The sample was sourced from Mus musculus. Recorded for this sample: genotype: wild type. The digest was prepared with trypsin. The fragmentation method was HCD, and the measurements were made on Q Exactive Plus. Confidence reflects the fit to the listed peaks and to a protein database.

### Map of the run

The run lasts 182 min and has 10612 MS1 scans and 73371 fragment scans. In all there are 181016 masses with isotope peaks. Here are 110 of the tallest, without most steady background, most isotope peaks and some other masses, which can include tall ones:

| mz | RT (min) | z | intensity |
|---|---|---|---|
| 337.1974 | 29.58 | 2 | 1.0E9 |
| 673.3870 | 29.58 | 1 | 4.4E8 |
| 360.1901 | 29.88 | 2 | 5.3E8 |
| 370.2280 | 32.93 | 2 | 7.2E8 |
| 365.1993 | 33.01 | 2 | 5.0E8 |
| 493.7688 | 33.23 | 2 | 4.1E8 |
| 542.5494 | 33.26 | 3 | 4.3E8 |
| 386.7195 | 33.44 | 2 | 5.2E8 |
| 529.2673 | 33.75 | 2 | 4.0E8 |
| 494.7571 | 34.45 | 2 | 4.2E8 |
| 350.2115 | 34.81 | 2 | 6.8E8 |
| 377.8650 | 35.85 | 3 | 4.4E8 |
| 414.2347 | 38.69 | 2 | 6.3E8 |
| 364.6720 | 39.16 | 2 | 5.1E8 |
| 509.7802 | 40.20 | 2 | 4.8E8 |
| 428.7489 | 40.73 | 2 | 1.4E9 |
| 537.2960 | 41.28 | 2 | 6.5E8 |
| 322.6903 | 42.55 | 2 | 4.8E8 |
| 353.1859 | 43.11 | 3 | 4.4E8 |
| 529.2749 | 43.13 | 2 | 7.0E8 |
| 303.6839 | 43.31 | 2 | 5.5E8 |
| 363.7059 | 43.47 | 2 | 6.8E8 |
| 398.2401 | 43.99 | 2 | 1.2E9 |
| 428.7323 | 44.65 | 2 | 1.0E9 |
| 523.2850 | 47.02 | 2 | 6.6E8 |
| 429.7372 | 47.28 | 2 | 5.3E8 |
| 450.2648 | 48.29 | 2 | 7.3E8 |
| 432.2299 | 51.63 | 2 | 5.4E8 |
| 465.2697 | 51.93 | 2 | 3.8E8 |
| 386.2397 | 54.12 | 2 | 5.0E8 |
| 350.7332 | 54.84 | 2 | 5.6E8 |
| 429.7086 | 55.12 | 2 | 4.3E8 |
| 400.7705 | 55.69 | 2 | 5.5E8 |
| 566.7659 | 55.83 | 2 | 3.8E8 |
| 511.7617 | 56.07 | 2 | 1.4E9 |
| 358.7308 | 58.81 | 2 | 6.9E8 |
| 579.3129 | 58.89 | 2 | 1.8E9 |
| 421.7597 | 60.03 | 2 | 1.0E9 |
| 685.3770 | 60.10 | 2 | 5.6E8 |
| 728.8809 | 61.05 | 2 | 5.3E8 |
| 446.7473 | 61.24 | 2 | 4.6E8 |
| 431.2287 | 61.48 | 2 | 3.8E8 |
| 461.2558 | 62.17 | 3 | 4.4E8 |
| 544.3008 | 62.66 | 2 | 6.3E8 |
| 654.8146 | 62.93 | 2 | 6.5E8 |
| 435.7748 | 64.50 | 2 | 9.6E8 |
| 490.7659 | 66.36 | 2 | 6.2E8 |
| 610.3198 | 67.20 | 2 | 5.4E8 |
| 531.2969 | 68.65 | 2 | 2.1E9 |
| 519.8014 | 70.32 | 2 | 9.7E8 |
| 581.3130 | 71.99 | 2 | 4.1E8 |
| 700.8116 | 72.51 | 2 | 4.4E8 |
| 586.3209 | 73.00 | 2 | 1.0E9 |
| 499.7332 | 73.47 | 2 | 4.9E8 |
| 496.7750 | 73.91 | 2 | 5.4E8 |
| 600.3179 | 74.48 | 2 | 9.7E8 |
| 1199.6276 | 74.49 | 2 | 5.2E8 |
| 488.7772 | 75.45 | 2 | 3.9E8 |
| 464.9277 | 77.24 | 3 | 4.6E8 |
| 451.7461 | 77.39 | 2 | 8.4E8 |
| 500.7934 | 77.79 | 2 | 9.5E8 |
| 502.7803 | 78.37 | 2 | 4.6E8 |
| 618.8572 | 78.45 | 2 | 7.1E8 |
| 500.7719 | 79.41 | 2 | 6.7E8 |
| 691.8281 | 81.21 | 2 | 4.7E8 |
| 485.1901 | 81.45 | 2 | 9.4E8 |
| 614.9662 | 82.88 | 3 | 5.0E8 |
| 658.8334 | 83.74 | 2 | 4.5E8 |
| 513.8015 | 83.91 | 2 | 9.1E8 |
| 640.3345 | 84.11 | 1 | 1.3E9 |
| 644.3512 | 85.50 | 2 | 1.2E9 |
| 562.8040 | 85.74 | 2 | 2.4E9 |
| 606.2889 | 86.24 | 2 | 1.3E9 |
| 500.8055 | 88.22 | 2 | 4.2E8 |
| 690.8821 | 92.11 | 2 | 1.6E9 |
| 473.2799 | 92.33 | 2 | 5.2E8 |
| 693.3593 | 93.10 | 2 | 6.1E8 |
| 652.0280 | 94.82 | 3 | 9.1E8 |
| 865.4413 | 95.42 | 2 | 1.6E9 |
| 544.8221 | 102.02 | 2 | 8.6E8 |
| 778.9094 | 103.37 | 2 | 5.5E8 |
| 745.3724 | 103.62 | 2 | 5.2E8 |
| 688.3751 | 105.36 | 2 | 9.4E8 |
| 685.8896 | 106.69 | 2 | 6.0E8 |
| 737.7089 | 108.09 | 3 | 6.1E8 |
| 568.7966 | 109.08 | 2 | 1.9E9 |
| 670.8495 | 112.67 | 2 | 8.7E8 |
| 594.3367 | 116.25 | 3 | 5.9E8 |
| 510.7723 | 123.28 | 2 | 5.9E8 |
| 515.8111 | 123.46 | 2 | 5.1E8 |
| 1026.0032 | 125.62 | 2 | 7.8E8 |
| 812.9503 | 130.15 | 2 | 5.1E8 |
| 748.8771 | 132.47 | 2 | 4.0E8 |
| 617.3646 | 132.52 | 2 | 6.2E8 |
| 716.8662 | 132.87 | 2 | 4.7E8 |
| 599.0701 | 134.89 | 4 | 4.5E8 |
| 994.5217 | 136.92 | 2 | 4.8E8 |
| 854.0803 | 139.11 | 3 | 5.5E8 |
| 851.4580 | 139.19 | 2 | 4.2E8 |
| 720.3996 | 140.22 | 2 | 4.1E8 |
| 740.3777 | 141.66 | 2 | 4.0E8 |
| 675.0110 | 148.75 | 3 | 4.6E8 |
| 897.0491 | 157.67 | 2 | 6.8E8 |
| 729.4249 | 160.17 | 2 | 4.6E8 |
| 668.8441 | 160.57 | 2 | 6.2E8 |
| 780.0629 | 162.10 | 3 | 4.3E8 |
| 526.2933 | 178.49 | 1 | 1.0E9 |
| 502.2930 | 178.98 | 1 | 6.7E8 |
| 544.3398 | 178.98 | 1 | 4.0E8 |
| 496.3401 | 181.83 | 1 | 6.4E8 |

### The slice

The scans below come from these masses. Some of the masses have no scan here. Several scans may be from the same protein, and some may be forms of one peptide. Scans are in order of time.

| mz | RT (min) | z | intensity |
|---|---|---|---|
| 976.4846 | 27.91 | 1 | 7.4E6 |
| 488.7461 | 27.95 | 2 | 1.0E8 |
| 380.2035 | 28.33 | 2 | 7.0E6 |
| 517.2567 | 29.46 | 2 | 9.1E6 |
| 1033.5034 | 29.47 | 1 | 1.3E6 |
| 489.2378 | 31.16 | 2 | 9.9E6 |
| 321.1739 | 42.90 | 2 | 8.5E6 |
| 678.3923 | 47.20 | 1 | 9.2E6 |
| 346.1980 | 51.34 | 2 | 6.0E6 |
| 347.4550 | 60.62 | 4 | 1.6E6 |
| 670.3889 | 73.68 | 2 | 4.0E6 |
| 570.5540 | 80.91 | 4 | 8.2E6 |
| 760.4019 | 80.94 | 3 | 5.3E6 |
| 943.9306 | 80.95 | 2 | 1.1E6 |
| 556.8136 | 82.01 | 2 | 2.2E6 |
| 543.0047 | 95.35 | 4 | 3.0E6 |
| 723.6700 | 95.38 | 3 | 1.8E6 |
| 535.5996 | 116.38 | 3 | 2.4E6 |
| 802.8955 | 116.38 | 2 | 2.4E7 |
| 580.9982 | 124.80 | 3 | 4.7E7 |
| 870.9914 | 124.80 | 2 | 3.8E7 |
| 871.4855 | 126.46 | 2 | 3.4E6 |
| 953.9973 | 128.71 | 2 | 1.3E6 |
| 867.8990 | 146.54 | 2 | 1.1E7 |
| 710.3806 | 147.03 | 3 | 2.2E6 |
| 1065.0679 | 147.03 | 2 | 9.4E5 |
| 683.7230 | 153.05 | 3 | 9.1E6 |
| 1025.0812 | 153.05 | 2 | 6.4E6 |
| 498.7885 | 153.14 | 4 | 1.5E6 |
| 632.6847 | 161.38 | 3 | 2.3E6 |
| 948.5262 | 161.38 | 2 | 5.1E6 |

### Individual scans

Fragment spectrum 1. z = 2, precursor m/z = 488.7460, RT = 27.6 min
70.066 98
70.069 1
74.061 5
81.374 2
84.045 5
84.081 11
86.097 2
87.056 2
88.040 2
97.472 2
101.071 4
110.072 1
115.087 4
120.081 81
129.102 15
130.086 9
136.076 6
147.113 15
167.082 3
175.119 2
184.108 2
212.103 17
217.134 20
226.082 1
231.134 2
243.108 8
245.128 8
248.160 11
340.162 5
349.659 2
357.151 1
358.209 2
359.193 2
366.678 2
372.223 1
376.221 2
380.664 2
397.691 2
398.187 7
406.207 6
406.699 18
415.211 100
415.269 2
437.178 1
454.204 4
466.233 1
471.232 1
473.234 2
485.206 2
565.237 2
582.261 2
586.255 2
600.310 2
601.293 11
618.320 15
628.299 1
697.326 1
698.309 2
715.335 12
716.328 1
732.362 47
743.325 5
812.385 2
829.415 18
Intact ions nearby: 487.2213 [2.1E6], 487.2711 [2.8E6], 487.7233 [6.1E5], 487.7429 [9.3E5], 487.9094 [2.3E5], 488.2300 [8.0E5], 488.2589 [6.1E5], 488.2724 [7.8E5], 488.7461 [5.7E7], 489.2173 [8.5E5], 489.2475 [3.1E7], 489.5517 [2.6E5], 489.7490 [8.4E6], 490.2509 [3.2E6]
Identified fragments: y1 at 147.113, y2 at 248.160, y3 at 376.221, y5 at 618.320, y6 at 732.362, y7 at 829.415, y7²⁺ at 415.211, b2 at 245.128, y1-H2O at 129.102, y1-NH3 at 130.086, y2-NH3 at 231.134, y3-H2O at 358.209, y3-NH3 at 359.193, y4-NH3 at 473.234, y5-H2O at 600.310, y5-NH3 at 601.293, y6-NH3 at 715.335, y7-NH3 at 812.385, y7-H2O²⁺ at 406.207, y7-NH3²⁺ at 406.699, a2 at 217.134, internal-PN-CO at 184.108, internal-PN at 212.103, internal-NQ at 243.108, internal-PNQ at 340.162, internal-NQN at 357.151, internal-PNQN at 454.204, internal-PNQNQ at 582.261, imm. P at 70.066, imm. T at 74.061, imm. Q-NH3 at 84.045, imm. K-NH3 at 84.081, imm. N at 87.056, imm. Q at 101.071, imm. F at 120.081
Candidates:
* FPNQNQTK [firm, 99%]

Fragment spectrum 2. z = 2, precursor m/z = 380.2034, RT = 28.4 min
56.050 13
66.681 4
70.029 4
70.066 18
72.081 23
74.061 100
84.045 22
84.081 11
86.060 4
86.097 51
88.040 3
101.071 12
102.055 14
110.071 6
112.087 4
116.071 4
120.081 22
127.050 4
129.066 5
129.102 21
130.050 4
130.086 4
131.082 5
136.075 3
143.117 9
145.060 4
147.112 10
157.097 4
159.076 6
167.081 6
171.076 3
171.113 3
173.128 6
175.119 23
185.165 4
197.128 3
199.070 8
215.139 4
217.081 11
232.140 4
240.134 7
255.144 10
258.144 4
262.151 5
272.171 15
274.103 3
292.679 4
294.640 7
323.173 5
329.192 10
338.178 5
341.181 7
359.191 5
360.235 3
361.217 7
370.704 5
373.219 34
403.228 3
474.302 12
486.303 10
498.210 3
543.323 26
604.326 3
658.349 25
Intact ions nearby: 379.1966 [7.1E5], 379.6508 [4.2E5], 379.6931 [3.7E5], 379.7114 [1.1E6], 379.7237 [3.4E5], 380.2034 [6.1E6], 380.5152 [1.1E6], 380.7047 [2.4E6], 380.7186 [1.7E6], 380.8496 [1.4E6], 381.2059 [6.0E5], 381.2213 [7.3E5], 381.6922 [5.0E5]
Identified fragments: y1 at 175.119, y2 at 272.171, y3 at 373.219, y4 at 486.303, y5 at 543.323, y6 at 658.349, b2 at 217.081, b3 at 274.103, y2-NH3 at 255.144, b2-H2O at 199.070, a1 at 74.061, internal-GI-CO at 143.117, internal-GI at 171.113, internal-IT-H2O at 197.128, internal-IT at 215.139, imm. P at 70.066, imm. L/I at 86.097, imm. R-NH3 at 112.087
Candidates:
* TN(deam)GITPR [firm, 99%]

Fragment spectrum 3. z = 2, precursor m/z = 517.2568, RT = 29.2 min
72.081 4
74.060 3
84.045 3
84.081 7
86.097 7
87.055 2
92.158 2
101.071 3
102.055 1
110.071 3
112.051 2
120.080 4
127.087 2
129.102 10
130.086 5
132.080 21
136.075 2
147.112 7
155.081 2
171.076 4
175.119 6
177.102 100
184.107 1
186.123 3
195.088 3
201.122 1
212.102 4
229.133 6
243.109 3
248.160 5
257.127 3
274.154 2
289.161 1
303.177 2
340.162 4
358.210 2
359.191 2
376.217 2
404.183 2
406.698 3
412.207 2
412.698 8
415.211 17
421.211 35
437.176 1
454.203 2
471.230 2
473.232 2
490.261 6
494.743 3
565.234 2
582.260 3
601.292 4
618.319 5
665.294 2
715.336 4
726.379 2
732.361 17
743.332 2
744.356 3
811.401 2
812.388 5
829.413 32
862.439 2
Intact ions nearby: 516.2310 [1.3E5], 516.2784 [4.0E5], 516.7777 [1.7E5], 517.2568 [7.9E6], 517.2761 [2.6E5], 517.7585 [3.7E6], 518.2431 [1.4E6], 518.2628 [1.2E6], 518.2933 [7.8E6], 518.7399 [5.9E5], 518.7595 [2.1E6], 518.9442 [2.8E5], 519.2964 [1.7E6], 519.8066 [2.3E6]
Relative to scan 1, this peptide measures about 57.02 Da heavier. The peaks in common include that scan's y1, y2, y3, y5, y6, y7 and y7²⁺.
Identified fragments: y1 at 147.112, y2 at 248.160, y3 at 376.217, y4 at 490.261, y5 at 618.319, y6 at 732.361, y7 at 829.413, y7²⁺ at 415.211, y1-H2O at 129.102, y1-NH3 at 130.086, y3-H2O at 358.210, y3-NH3 at 359.191, y4-NH3 at 473.232, y5-NH3 at 601.292, y6-NH3 at 715.336, y7-H2O at 811.401, y7-NH3 at 812.388, y7-NH3²⁺ at 406.698, a1 at 177.102, a2 at 274.154, internal-PN-CO at 184.107, internal-PN at 212.102, internal-NQ at 243.109, internal-PNQ at 340.162, internal-PNQN at 454.203, internal-PNQNQ at 582.260, imm. T at 74.060, imm. Q-NH3 at 84.045, imm. K-NH3 at 84.081, imm. N at 87.055, imm. Q at 101.071, imm. F at 120.080
Candidates:
* (cam)-FPNQNQTK [good, 85%]

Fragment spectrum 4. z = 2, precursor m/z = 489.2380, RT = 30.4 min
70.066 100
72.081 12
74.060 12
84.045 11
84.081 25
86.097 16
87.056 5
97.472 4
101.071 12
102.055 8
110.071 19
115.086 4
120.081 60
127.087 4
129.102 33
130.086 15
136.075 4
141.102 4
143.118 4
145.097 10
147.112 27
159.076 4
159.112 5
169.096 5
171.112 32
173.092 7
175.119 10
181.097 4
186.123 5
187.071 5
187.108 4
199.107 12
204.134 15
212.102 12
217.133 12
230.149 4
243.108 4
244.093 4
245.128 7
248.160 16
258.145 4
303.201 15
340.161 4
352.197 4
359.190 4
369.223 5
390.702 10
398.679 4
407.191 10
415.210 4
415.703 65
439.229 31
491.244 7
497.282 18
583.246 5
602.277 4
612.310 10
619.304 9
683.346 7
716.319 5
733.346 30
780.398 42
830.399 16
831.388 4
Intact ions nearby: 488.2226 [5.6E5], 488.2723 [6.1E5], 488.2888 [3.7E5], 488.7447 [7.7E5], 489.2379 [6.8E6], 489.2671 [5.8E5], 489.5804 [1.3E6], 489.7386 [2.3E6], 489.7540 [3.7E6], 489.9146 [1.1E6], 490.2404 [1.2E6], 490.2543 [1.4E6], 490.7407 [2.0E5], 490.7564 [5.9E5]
Relative to scan 1, this peptide measures about 0.98 Da heavier. Shared peaks include that scan's b2, y1 and y2. Shifted by that mass, divided by the ion's charge: that scan's y5 to 619.304, y6 to 733.346, y7 to 830.399, y7²⁺ to 415.703.
Identified fragments: y1 at 147.112, y2 at 248.160, y4 at 491.244, y5 at 619.304, y6 at 733.346, y7 at 830.399, y7²⁺ at 415.703, b2 at 245.128, y1-H2O at 129.102, y1-NH3 at 130.086, y2-H2O at 230.149, y3-H2O at 359.190, y5-NH3 at 602.277, y6-NH3 at 716.319, y7-NH3²⁺ at 407.191, a2 at 217.133, internal-PN at 212.102, internal-NQ at 243.108, internal-NQ(deam) at 244.093, internal-PNQ at 340.161, internal-PNQNQ(deam) at 583.246, imm. P at 70.066, imm. T at 74.060, imm. Q-NH3 at 84.045, imm. K-NH3 at 84.081, imm. N at 87.056, imm. Q at 101.071, imm. F at 120.081
Candidates:
* FPNQNQ(deam)TK [tentative, 60%]
* FPNQN(deam)QTK [tentative, 40%]
Positional isomers that this scan does not fully resolve.

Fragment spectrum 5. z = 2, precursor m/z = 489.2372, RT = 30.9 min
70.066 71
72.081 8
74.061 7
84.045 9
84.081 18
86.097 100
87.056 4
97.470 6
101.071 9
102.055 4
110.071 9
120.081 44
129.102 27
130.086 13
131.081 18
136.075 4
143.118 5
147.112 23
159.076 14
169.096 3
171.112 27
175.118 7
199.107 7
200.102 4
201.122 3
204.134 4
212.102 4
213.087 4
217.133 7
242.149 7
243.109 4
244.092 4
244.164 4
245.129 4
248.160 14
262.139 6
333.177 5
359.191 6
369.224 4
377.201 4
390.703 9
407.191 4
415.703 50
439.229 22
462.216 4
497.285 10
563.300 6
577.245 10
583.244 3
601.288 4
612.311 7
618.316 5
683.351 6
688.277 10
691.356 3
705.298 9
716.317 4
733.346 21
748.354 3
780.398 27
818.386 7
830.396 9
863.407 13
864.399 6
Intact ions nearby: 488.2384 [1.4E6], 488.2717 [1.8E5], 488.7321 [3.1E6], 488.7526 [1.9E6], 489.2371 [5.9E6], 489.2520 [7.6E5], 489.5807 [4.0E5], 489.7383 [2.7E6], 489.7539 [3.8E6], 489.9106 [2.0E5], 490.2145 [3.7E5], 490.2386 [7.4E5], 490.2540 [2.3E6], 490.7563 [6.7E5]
Compared with scan 1, this peptide measures about 0.98 Da heavier. Recurring here: scan 1's b2, y1, y2 and y5. Moved by the same mass, divided by the ion's charge: that scan's y6 to 733.346, y7 to 830.396, y7²⁺ to 415.703.
Identified fragments: y1 at 147.112, y2 at 248.160, y5 at 618.316, y6 at 733.346, y7 at 830.396, y7²⁺ at 415.703, b2 at 245.129, y1-H2O at 129.102, y1-NH3 at 130.086, y3-NH3 at 359.191, y5-NH3 at 601.288, y6-NH3 at 716.317, y7-NH3²⁺ at 407.191, a2 at 217.133, internal-PN(deam)QNQ at 583.244, imm. P at 70.066, imm. T at 74.061, imm. Q-NH3 at 84.045, imm. K-NH3 at 84.081, imm. N at 87.056, imm. Q at 101.071, imm. F at 120.081
Candidates:
* FPN(deam)QNQTK [fair, 80%]
* FPNQNQ(deam)TK [speculative, 15%]
Positional isomers that this scan does not fully resolve.

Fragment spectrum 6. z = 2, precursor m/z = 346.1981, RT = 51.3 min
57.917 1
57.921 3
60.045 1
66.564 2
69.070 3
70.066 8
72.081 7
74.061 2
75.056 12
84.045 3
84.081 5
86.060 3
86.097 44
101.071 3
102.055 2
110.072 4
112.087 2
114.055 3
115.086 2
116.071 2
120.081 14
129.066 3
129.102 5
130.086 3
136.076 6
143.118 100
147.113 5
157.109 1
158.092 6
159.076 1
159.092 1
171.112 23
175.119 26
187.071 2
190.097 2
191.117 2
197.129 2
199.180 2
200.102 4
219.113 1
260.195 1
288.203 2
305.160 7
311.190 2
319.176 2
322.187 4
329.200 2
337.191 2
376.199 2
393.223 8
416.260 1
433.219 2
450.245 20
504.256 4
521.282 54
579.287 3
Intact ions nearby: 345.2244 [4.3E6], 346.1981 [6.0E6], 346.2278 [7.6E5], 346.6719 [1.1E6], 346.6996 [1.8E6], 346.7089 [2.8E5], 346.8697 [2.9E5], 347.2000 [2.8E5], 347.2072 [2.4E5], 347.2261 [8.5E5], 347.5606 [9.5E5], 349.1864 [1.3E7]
Identified fragments: y1 at 175.119, y3 at 393.223, y4 at 450.245, y5 at 521.282, b2 at 171.112, y1-H2O at 157.109, y1-NH3 at 158.092, y3-NH3 at 376.199, y4-NH3 at 433.219, y5-NH3 at 504.256, a2 at 143.118, p-H2O²⁺ at 337.191, internal-AG-CO at 101.071, internal-AG at 129.066, internal-FA-CO at 191.117, internal-FA at 219.113, imm. L/I at 86.097, imm. R-NH3 at 112.087, imm. F at 120.081
Candidates:
* GLAGFAR [tentative, 50%]

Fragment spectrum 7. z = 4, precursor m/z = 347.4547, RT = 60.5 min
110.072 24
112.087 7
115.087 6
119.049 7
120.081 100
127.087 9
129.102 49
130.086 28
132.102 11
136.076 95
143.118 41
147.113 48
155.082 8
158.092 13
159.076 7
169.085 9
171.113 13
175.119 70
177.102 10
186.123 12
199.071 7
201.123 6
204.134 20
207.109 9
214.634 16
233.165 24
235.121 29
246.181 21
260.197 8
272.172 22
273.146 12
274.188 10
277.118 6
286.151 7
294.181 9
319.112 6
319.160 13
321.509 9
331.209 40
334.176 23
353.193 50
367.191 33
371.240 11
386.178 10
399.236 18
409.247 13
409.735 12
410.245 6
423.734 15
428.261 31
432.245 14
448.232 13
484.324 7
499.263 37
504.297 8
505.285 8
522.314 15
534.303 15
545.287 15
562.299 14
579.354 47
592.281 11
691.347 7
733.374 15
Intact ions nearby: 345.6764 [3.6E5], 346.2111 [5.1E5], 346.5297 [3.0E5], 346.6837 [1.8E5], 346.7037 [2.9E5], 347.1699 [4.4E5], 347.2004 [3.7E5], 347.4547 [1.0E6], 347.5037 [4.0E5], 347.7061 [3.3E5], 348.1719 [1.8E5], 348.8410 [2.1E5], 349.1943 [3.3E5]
Identified fragments: y1 at 175.119, y2 at 274.188, y3 at 331.209, y4 at 428.261, y4²⁺ at 214.634, b4 at 499.263, b6 at 733.374, b6²⁺ at 367.191, b7²⁺ at 423.734, y1-NH3 at 158.092, internal-NRD at 386.178, imm. H at 110.072, imm. R-NH3 at 112.087
Candidates:
* INRDPHLLPGVR [firm, 99%]

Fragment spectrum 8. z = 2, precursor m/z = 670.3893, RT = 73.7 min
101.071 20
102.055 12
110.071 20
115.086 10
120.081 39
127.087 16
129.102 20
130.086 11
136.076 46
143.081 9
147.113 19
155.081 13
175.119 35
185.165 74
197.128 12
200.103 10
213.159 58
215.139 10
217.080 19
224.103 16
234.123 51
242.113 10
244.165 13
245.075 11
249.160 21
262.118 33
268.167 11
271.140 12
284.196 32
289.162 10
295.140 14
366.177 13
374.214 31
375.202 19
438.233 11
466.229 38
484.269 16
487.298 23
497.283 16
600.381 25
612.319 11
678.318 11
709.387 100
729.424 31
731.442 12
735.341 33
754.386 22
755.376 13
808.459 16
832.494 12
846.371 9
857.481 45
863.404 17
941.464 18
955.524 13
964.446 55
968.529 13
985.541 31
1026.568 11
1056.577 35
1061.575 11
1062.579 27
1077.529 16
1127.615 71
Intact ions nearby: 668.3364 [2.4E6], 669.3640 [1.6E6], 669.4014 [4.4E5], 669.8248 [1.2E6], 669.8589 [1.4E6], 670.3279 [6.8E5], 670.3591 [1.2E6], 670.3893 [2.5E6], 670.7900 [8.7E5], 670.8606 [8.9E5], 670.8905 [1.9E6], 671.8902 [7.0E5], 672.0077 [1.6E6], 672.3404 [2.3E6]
Identified fragments: y1 at 175.119, y3 at 374.214, y4 at 487.298, y5 at 600.381, y6 at 729.424, y7 at 857.481, y8 at 985.541, y9 at 1056.577, y10 at 1127.615, b2 at 213.159, b3 at 284.196, y8-H2O²⁺ at 484.269, a2 at 185.165, internal-AAQ at 271.140, imm. Q at 101.071, imm. E at 102.055
Candidates:
* IVAAQQELLAQR [firm, 99%]
Further peaks fit a co-eluting peptide: NFITQGPYENR (2+), giving b2 at 262.118, y2 at 289.162, b3 at 375.202, y5 at 678.318, y6 at 735.341, y7 at 863.404, y8 at 964.446, y9 at 1077.529

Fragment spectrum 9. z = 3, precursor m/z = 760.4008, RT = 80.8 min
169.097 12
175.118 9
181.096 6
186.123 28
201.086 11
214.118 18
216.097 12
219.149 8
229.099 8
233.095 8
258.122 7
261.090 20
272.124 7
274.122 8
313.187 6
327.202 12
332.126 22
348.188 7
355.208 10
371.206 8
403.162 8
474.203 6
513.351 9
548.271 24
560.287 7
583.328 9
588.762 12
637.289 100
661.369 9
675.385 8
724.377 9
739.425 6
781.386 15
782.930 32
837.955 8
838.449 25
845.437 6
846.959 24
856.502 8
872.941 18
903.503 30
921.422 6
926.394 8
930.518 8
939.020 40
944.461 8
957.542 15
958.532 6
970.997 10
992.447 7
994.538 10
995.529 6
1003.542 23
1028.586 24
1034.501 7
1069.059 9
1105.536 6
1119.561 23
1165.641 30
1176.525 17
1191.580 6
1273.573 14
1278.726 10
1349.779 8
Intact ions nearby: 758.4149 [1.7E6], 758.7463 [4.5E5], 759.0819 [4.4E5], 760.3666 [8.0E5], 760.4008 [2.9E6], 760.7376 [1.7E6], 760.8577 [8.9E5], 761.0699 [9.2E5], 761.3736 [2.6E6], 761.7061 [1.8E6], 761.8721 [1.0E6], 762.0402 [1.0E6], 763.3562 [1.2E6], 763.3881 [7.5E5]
Identified fragments: y4 at 513.351, y7 at 856.502, y8 at 957.542, y9 at 1028.586, y10 at 1165.641, y10²⁺ at 583.328, y11 at 1278.726, y12 at 1349.779, y12²⁺ at 675.385, y13²⁺ at 739.425, y14²⁺ at 782.930, y15²⁺ at 846.959, y16²⁺ at 903.503, y17²⁺ at 939.020, y18²⁺ at 1003.542, y19²⁺ at 1069.059, b3 at 274.122, b4 at 403.162, b5 at 474.203, y15-H2O²⁺ at 837.955, y15-NH3²⁺ at 838.449, y17-NH3²⁺ at 930.518, y18-H2O²⁺ at 994.538, internal-ALQ at 313.187, internal-AME at 332.126
Candidates:
* AAMEALQSQALHATSQQPLRK [firm, 99%]

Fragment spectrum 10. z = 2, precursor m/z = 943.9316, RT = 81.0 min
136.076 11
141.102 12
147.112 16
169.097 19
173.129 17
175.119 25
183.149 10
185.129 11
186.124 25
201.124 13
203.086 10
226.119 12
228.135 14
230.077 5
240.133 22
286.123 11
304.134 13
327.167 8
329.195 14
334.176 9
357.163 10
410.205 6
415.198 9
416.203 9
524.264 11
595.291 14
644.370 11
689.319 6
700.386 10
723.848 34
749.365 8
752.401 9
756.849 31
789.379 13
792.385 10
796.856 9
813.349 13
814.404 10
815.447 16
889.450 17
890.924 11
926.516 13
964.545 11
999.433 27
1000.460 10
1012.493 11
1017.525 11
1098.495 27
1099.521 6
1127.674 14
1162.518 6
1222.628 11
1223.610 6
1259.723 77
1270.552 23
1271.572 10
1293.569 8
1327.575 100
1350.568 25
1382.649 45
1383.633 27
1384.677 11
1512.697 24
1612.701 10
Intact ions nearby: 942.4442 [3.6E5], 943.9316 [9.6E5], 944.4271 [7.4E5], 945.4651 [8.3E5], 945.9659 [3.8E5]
Identified fragments: y1 at 175.119, y3 at 524.264, y5 at 813.349, y7 at 999.433, y8 at 1098.495, y10 at 1270.552, y11 at 1327.575, y12 at 1512.697, y12²⁺ at 756.849, b2 at 203.086, b3 at 304.134, b3-H2O at 286.123, b4-H2O at 357.163, internal-GGD at 230.077, imm. Y at 136.076
Candidates:
* AMTAK(cam)GGDVSVC(cam)EWYR [fair, 75%]

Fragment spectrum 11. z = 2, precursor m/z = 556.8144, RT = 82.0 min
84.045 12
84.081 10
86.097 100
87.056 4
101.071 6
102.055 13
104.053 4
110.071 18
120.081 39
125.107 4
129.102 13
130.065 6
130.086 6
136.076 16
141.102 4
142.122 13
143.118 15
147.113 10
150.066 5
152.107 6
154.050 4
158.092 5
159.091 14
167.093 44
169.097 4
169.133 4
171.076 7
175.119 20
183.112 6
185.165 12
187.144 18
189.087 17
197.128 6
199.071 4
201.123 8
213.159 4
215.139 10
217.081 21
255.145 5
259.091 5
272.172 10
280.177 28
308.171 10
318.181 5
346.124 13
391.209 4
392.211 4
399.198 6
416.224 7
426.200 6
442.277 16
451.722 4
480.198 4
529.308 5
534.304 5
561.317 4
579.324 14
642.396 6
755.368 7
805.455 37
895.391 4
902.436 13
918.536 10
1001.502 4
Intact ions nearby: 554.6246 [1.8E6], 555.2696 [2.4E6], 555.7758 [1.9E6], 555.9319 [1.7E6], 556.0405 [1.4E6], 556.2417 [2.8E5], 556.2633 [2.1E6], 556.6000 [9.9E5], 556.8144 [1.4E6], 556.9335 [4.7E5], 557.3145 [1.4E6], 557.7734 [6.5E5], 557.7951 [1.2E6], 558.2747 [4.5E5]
Identified fragments: y1 at 175.119, y4 at 416.224, y5 at 529.308, y6 at 642.396, y7 at 805.455, y8 at 918.536, b2 at 308.171, y1-NH3 at 158.092, y4-NH3 at 399.198, a1 at 167.093, a2 at 280.177, imm. L/I at 86.097, imm. H at 110.071, imm. Y at 136.076
Candidates:
* (cam)-HIYLLPSGR [tentative, 50%]
* H(cam)IYLLPSGR [speculative, 35%]
Positional isomers that this scan does not fully resolve.

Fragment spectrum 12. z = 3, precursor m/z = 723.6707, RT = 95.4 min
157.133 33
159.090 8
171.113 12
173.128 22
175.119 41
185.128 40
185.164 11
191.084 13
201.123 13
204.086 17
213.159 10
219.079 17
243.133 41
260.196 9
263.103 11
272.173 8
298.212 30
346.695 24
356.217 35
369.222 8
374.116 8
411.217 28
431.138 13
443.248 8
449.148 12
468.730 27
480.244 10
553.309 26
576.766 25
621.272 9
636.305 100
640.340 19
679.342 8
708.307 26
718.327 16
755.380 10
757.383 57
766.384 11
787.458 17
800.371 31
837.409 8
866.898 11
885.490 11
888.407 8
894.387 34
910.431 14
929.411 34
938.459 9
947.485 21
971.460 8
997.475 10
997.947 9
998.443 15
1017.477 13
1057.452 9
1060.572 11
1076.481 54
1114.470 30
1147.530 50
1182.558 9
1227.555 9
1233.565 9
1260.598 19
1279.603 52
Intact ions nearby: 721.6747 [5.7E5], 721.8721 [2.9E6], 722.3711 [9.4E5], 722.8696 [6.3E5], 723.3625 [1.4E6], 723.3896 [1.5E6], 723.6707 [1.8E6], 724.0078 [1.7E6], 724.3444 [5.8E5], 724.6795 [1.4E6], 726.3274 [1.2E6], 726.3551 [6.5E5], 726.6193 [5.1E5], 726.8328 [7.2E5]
Identified fragments: y1 at 175.119, y5²⁺ at 346.695, y6²⁺ at 411.217, y7²⁺ at 468.730, y9²⁺ at 576.766, y12²⁺ at 718.327, y16³⁺ at 636.305, b2 at 263.103, b9 at 1017.477, b15²⁺ at 866.898, b17²⁺ at 997.947, b17²⁺ isotope at 998.443
Candidates:
* FDAPFRPADTDDEVRFDR [good, 90%]

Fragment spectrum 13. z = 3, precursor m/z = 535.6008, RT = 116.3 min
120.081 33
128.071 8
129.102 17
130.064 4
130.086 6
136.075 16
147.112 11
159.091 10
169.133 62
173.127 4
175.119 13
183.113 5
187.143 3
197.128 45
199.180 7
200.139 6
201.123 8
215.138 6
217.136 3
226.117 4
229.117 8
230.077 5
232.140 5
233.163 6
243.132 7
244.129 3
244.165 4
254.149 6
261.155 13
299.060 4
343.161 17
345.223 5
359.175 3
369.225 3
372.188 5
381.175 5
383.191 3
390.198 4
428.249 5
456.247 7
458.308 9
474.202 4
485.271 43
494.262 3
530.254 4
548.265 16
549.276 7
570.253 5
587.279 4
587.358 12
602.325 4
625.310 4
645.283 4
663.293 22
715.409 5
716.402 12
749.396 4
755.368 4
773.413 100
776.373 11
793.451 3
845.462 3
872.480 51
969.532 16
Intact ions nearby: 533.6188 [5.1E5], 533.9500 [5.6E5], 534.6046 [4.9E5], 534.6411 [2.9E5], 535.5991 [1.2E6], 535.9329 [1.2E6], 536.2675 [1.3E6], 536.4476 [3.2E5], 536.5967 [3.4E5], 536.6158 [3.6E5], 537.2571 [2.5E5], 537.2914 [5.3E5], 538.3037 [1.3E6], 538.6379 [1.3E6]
Identified fragments: y1 at 147.112, y2 at 261.155, y3 at 390.198, y5 at 548.265, y6 at 663.293, y7 at 776.373, b2 at 229.117, b3 at 343.161, b4 at 456.247, b5 at 587.279, y1-H2O at 129.102, y1-NH3 at 130.086, y2-NH3 at 244.129, y3-H2O at 372.188, y5-H2O at 530.254, y6-H2O at 645.283, b5-NH3 at 570.253, a2 at 201.123, a4 at 428.249, internal-NLM at 359.175, internal-DNLM at 474.202
Candidates:
* LDNLMLELDGTENK [firm, 99%]

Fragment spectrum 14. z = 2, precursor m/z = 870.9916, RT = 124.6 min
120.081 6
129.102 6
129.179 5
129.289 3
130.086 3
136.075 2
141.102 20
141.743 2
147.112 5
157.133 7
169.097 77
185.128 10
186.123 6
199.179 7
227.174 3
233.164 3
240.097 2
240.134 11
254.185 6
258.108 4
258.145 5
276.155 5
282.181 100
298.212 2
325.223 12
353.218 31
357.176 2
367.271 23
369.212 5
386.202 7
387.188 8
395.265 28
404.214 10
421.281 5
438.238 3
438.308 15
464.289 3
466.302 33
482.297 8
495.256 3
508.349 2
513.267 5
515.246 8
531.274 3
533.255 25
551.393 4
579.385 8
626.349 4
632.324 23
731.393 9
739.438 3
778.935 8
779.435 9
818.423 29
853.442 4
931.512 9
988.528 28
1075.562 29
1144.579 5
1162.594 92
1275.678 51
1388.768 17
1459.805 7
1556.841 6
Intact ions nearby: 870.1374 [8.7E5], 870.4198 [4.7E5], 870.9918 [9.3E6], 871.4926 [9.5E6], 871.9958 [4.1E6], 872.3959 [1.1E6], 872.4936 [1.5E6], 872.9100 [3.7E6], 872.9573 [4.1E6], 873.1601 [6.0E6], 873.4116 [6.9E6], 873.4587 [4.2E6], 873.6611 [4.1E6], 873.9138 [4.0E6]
Identified fragments: y1 at 147.112, y2 at 276.155, y3 at 404.214, y4 at 533.255, y5 at 632.324, y6 at 731.393, y7 at 818.423, y8 at 931.512, y9 at 988.528, y10 at 1075.562, y11 at 1162.594, y12 at 1275.678, y13 at 1388.768, y14 at 1459.805, y15 at 1556.841, y15²⁺ at 778.935, b2 at 185.128, b3 at 282.181, b4 at 353.218, b5 at 466.302, b6 at 579.385, y1-H2O at 129.102, y1-NH3 at 130.086, y2-H2O at 258.145, y3-H2O at 386.202, y3-NH3 at 387.188, y4-H2O at 515.246, y11-H2O at 1144.579, a2 at 157.133, a3 at 254.185, a4 at 325.223, a5 at 438.308, a6 at 551.393, internal-AP-CO at 141.102, internal-AP at 169.097, internal-LI-CO at 199.179, internal-LI at 227.174, internal-EQ-H2O at 240.097, internal-APA at 240.134, internal-EQ at 258.108, internal-ALI at 298.212, internal-VEQ at 357.176, internal-PALI at 395.265, internal-PALIS at 482.297, y15²⁺ isotope at 779.435
Candidates:
* IAPALISSGISVVEQEK [firm, 99%]

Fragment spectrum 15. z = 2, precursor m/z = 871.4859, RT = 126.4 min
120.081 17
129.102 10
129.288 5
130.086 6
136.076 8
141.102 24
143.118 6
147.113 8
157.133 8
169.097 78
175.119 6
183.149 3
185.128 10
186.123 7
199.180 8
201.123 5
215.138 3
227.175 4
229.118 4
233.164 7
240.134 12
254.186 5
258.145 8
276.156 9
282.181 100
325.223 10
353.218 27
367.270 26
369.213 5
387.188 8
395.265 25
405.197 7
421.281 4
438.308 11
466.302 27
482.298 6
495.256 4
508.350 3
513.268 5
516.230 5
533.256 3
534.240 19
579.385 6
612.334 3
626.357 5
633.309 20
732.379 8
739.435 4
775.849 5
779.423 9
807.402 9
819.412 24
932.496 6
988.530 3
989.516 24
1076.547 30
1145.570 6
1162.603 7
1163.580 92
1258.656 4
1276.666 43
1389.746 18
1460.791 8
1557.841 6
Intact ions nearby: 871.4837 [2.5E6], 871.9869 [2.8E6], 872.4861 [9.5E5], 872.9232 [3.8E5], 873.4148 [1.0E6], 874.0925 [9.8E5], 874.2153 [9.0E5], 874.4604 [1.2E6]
Relative to scan 14, this peptide measures about 0.99 Da heavier. Shared peaks include that scan's b2, b3, b4, b5, b6, y1 and y2. Shifted by that mass: that scan's y3 to 405.197, y4 to 534.240, y5 to 633.309, y6 to 732.379, y7 to 819.412.
Identified fragments: y1 at 147.113, y2 at 276.156, y3 at 405.197, y4 at 534.240, y5 at 633.309, y6 at 732.379, y7 at 819.412, y8 at 932.496, y9 at 989.516, y9²⁺ at 495.256, y10 at 1076.547, y11 at 1163.580, y12 at 1276.666, y13 at 1389.746, y14 at 1460.791, y15 at 1557.841, y15²⁺ at 779.423, b2 at 185.128, b3 at 282.181, b4 at 353.218, b5 at 466.302, b6 at 579.385, y1-H2O at 129.102, y1-NH3 at 130.086, y2-H2O at 258.145, y3-H2O at 387.188, y4-H2O at 516.230, y11-H2O at 1145.570, y12-H2O at 1258.656, a2 at 157.133, a3 at 254.186, a4 at 325.223, a5 at 438.308, internal-AP-CO at 141.102, internal-AP at 169.097, internal-LI-CO at 199.180, internal-IS at 201.123, internal-LI at 227.175, internal-VE at 229.118, internal-APA at 240.134, internal-PALI at 395.265, internal-PALIS at 482.298
Candidates:
* IAPALISSGISVVEQ(deam)EK [firm, 99%]

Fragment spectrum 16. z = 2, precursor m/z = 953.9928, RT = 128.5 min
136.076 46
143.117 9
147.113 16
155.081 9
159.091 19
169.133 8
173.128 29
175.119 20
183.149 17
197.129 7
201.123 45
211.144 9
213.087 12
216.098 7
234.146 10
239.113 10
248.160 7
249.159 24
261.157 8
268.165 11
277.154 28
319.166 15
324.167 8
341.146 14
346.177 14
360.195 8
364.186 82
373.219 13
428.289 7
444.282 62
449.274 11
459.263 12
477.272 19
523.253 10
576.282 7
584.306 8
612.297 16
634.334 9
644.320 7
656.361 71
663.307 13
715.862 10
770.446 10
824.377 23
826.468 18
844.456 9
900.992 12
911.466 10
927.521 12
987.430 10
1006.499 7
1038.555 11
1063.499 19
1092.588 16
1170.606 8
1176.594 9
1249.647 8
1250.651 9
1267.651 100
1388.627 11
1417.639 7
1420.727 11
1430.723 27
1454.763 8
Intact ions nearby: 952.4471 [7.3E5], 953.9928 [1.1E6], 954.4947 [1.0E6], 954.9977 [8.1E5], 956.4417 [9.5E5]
Identified fragments: y1 at 147.113, y2 at 234.146, y4 at 444.282, y6 at 656.361, y8 at 826.468, y9 at 927.521, y11 at 1170.606, y12 at 1267.651, y12²⁺ at 634.334, y13 at 1430.723, y13²⁺ at 715.862, b2 at 201.123, b3 at 364.186, b4 at 477.272, y10-NH3 at 1038.555, y12-H2O at 1249.647, b3-H2O at 346.177, b4-H2O at 459.263, b9-H2O at 1063.499, a2 at 173.128, a4 at 449.274, internal-LP-CO at 183.149, internal-LP at 211.144, internal-PN(deam) at 213.087, internal-YL-CO at 249.159, internal-GLP at 268.165, internal-YL at 277.154, internal-PN(deam)Q at 341.146, internal-PN(deam)QTGL at 612.297, imm. Y at 136.076, y12-H2O isotope at 1250.651
Candidates:
* TVYLYPN(deam)QTGLPDPLSK [fair, 80%]
* TVYLYPNQ(deam)TGLPDPLSK [speculative, 20%]
Positional isomers that this scan does not fully resolve.

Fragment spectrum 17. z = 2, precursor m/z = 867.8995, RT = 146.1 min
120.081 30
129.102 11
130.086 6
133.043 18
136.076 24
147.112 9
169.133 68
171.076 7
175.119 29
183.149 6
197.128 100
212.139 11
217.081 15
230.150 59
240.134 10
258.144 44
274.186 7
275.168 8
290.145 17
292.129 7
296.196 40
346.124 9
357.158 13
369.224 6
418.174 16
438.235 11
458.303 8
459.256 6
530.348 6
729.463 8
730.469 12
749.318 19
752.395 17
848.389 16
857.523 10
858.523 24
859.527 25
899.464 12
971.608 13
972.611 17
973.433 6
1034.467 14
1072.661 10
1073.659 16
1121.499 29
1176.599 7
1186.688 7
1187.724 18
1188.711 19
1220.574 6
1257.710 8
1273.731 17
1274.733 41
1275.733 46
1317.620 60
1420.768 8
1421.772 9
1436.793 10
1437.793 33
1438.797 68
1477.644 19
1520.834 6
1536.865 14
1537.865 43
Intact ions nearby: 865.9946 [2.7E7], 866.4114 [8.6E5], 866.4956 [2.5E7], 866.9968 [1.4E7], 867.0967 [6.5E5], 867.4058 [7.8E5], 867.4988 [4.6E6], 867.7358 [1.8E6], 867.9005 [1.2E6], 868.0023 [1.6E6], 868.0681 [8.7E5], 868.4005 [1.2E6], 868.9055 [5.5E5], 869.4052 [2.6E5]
Identified fragments: y1 at 175.119, y2 at 290.145, y6 at 749.318, y7 at 848.389, y8 at 1034.467, y9 at 1121.499, y10 at 1220.574, y11 at 1317.620, y12 at 1477.644, b2 at 258.144, b3 at 418.174, b2-H2O at 240.134, a2 at 230.150, internal-C(cam)PV at 357.158, imm. C(cam) at 133.043
Candidates:
* (cam)-SLC(cam)PVSWVSAWDDR [fair, 70%]

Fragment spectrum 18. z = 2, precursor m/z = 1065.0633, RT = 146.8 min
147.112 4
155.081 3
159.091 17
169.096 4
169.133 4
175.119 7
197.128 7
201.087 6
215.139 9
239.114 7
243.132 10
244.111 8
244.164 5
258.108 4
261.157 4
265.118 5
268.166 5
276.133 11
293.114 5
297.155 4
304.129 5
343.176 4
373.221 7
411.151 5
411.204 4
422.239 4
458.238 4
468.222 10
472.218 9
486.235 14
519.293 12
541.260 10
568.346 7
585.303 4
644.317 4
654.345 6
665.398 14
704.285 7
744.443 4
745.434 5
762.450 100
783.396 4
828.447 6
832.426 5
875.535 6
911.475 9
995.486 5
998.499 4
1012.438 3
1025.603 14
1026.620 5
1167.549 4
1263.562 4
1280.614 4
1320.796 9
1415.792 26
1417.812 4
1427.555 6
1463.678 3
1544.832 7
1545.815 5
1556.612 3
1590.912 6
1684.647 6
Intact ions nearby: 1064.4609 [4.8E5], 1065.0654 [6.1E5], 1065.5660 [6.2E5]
Identified fragments: y1 at 147.112, y2 at 244.164, y5 at 568.346, y6 at 665.398, y7 at 762.450, y8 at 875.535, y13 at 1415.792, y14 at 1544.832, b2 at 243.132, b4 at 486.235, b5 at 585.303, b3-H2O at 411.204, b4-H2O at 468.222, a2 at 215.139, a4 at 458.238, internal-WGV at 343.176, internal-PPNL at 422.239, internal-WGVE at 472.218, internal-PPPNL at 519.293, internal-PSDLQ at 541.260, internal-PSDLQI at 654.345, imm. W at 159.091
Candidates:
* EIWGVEPSDLQIPPPNLPK [firm, 99%]

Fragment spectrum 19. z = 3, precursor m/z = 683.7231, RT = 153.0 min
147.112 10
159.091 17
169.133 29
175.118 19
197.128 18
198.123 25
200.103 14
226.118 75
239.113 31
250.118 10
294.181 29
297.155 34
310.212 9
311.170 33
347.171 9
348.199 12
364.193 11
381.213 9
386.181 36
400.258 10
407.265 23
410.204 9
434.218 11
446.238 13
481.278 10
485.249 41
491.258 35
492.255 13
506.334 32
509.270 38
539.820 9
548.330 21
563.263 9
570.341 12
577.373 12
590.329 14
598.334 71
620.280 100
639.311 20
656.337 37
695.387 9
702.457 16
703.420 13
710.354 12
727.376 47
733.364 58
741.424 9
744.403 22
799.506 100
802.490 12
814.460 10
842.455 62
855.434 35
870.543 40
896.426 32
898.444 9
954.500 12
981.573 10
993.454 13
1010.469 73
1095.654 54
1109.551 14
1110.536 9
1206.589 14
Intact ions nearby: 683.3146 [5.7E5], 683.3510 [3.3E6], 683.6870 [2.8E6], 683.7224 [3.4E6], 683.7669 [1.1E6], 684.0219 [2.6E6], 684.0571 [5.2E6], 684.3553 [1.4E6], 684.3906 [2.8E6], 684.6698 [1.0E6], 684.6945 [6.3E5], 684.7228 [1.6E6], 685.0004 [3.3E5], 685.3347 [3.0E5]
Identified fragments: y1 at 147.112, y2 at 294.181, y3²⁺ at 197.128, y4 at 506.334, y6 at 702.457, y7 at 799.506, y7²⁺ at 400.258, y8 at 870.543, y10 at 1095.654, y10²⁺ at 548.330, b2 at 226.118, b4 at 410.204, b5 at 509.270, b6 at 656.337, b7 at 727.376, b8 at 855.434, b9 at 954.500, y9-NH3 at 981.573, y10-NH3²⁺ at 539.820, b5-H2O at 491.258, a2 at 198.123, a5 at 481.278, internal-PQA at 297.155, internal-PVL at 310.212, internal-FAQ at 347.171, internal-PPSV at 381.213, internal-PPVL at 407.265, internal-VFAQ at 446.238, internal-PQAPPV at 590.329
Candidates:
* (cam)-APPSVFAQVPQAPPVLVFK [fair, 70%]

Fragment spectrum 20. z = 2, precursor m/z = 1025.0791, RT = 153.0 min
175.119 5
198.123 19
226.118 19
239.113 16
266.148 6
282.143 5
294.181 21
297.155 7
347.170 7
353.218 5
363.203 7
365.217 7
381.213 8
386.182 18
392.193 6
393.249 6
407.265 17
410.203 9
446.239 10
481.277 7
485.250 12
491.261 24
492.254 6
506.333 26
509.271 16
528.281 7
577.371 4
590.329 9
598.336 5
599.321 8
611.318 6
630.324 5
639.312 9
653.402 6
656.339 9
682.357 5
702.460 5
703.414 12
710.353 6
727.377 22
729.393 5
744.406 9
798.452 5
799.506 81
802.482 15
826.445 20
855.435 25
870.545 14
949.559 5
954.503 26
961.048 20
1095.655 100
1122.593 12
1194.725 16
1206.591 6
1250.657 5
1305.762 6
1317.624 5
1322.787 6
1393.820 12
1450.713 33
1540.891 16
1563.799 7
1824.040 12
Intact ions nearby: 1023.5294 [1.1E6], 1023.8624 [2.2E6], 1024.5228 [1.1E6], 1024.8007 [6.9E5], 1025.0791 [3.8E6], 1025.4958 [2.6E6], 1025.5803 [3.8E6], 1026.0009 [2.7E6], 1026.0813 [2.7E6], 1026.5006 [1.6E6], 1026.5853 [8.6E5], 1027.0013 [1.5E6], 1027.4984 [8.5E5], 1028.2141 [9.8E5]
Identified fragments: y2 at 294.181, y3 at 393.249, y4 at 506.333, y6 at 702.460, y7 at 799.506, y8 at 870.545, y10 at 1095.655, y11 at 1194.725, y12 at 1322.787, y13 at 1393.820, y14 at 1540.891, y17 at 1824.040, y18²⁺ at 961.048, b2 at 226.118, b4 at 410.203, b5 at 509.271, b6 at 656.339, b7 at 727.377, b8 at 855.435, b9 at 954.503, b12 at 1250.657, y12-NH3 at 1305.762, b4-H2O at 392.193, b5-H2O at 491.261, a2 at 198.123, a5 at 481.277, internal-APP at 266.148, internal-PPS at 282.143, internal-PQA at 297.155, internal-FAQ at 347.170, internal-APPV at 365.217, internal-PPSV at 381.213, internal-PPVL at 407.265, internal-VFAQ at 446.239, internal-PPSVF at 528.281, internal-PQAPPV at 590.329, internal-PPSVFA at 599.321, internal-PSVFAQ at 630.324, internal-PPVLVF at 653.402
Candidates:
* (cam)-APPSVFAQVPQAPPVLVFK [good, 85%]

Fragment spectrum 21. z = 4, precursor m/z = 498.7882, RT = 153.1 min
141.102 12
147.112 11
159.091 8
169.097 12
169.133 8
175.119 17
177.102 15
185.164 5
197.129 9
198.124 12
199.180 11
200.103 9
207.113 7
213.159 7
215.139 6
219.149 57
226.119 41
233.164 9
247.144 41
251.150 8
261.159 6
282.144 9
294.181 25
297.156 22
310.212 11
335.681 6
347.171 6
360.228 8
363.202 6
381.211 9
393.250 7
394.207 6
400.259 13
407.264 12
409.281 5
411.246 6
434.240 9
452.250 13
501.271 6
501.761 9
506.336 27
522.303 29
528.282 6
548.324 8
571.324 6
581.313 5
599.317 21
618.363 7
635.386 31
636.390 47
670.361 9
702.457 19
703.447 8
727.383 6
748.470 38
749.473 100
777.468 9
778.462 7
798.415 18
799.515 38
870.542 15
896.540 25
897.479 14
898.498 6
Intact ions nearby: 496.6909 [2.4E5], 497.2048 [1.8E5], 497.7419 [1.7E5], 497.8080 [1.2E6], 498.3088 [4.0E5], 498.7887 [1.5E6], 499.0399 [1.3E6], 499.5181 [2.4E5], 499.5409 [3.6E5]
Against scan 20, this peptide measures about 57.02 Da lighter. Shared peaks include that scan's y2, y3, y4, y6, y7 and y8. Shifted by that mass: scan 20's b2 to 169.097, b5 to 452.250, b6 to 599.317, b7 to 670.361, b8 to 798.415.
Identified fragments: y1 at 147.112, y2 at 294.181, y3 at 393.250, y3²⁺ at 197.129, y4 at 506.336, y6 at 702.457, y7 at 799.515, y7²⁺ at 400.259, y8 at 870.542, y10²⁺ at 548.324, b2 at 169.097, b5 at 452.250, b6 at 599.317, b7 at 670.361, b8 at 798.415, b9 at 897.479, b5-H2O at 434.240, b6-H2O at 581.313, a2 at 141.102, a6 at 571.324, internal-PPS at 282.144, internal-PQA at 297.156, internal-PVL at 310.212, internal-FAQ at 347.171, internal-PPSV at 381.211, internal-PQAP at 394.207, internal-PPVL at 407.264, internal-PVLV at 409.281, internal-PPSVF at 528.282
Candidates:
* APPSVFAQVPQAPPVLVFK [firm, 99%]
Further peaks fit a co-eluting peptide: VFLLSFIR (2+), giving y1 at 175.119, b2 at 247.144, b3 at 360.228, y4 at 522.303, y5 at 635.386, y6 at 748.470

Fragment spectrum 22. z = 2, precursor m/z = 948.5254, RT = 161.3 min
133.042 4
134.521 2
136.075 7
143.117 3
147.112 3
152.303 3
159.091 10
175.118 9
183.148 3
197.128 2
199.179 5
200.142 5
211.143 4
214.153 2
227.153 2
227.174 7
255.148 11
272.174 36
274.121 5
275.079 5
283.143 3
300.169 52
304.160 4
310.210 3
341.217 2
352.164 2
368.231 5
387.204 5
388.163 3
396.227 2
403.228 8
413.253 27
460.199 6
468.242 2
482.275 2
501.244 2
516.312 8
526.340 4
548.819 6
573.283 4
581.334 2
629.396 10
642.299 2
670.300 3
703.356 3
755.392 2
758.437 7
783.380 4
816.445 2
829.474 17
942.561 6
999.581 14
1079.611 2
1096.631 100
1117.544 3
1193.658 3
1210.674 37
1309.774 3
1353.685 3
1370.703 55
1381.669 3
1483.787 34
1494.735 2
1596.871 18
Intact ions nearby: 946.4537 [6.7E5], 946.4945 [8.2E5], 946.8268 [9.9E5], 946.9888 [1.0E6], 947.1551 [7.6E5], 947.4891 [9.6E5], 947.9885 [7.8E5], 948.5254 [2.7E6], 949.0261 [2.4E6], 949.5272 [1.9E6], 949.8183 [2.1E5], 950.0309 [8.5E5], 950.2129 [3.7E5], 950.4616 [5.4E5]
Identified fragments: y1 at 175.118, y2 at 304.160, y3 at 403.228, y4 at 516.312, y5 at 629.396, y6 at 758.437, y7 at 829.474, y8 at 942.561, y9 at 999.581, y10 at 1096.631, y10²⁺ at 548.819, y11 at 1210.674, y12 at 1370.703, y13 at 1483.787, y14 at 1596.871, b2 at 300.169, b3 at 413.253, b4 at 526.340, y10-NH3 at 1079.611, y12-NH3 at 1353.685, b6-NH3 at 783.380, a2 at 272.174, internal-LL-CO at 199.179, internal-LL at 227.174, internal-LC(cam) at 274.121, internal-C(cam)N at 275.079, internal-LLC(cam) at 387.204, internal-LC(cam)N at 388.163, internal-PGLAE at 468.242, internal-LLC(cam)N at 501.244, imm. C(cam) at 133.042, imm. W at 159.091
Candidates:
* WLLLC(cam)NPGLAEIIVER [firm, 99%]

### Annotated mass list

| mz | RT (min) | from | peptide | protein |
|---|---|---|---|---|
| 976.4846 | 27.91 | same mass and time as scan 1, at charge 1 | FPNQNQTK | Cox6b1 |
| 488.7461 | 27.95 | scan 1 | FPNQNQTK | Cox6b1 |
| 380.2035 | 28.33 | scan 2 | TN(deam)GITPR | Pygb (or a close relative) |
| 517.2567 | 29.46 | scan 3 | (cam)-FPNQNQTK | Cox6b1 |
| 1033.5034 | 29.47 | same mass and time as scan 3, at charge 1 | (cam)-FPNQNQTK | Cox6b1 |
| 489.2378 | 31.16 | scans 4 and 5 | FPN(deam)QNQTK (site uncertain) | Cox6b1 |
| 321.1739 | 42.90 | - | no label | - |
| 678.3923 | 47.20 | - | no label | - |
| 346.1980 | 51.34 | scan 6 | GLAGFAR (only a guess) | Ripor2 (or a close relative), if the peptide is right |
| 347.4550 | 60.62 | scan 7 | INRDPHLLPGVR | Grm2 |
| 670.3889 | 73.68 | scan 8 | IVAAQQELLAQR | Iqsec1 |
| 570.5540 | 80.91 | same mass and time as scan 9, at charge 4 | AAMEALQSQALHATSQQPLRK | Septin8 |
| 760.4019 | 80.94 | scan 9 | AAMEALQSQALHATSQQPLRK | Septin8 |
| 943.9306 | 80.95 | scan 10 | AMTAK(cam)GGDVSVC(cam)EWYR (uncertain) | Cox6b1, if the peptide is right |
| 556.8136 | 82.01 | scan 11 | (cam)-HIYLLPSGR (site uncertain) | Got1 |
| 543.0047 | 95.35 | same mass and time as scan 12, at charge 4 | FDAPFRPADTDDEVRFDR | Grm2 |
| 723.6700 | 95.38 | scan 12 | FDAPFRPADTDDEVRFDR | Grm2 |
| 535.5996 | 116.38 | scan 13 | LDNLMLELDGTENK | Eno2 |
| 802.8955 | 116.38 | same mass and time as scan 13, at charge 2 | LDNLMLELDGTENK | Eno2 |
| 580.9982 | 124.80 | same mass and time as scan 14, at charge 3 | IAPALISSGISVVEQEK | Eno2 |
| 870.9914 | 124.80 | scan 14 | IAPALISSGISVVEQEK | Eno2 |
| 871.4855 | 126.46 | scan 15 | IAPALISSGISVVEQ(deam)EK | Eno2 |
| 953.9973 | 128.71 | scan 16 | TVYLYPN(deam)QTGLPDPLSK (site uncertain) | Acan |
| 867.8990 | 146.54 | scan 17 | (cam)-SLC(cam)PVSWVSAWDDR (uncertain) | Cox6b1, if the peptide is right |
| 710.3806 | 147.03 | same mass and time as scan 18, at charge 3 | EIWGVEPSDLQIPPPNLPK | Pygb |
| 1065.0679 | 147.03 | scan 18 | EIWGVEPSDLQIPPPNLPK | Pygb |
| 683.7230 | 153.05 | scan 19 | (cam)-APPSVFAQVPQAPPVLVFK (uncertain) | Got1, if the peptide is right |
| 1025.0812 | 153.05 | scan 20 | (cam)-APPSVFAQVPQAPPVLVFK | Got1 |
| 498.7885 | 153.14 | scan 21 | APPSVFAQVPQAPPVLVFK | Got1 |
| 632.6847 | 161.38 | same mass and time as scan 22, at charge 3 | WLLLC(cam)NPGLAEIIVER | Pygb |
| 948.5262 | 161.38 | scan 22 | WLLLC(cam)NPGLAEIIVER | Pygb |

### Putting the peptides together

- Scans 2, 18 and 22: 3 peptides of Glycogen phosphorylase, brain form (Pygb, Q8CI94). These scans cover residues 484-490, 492-507 and 824-842 of its 843 residues. 1 of the peptides could also come from a close relative.
- Scans 7 and 12: 2 peptides of Metabotropic glutamate receptor 2 (Grm2, Q14BI2). These scans cover residues 72-83 and 428-445 of its 872 residues.
- Scans 11, 20 and 21: 2 peptides of Aspartate aminotransferase, cytoplasmic (Got1, P05201). These scans cover residues 2-20 and 379-387 of its 413 residues. Scan 19 may belong here too.
- Scans 13, 14 and 15: 2 peptides of Gamma-enolase (Eno2, P17183). These scans cover residues 73-103 of its 434 residues.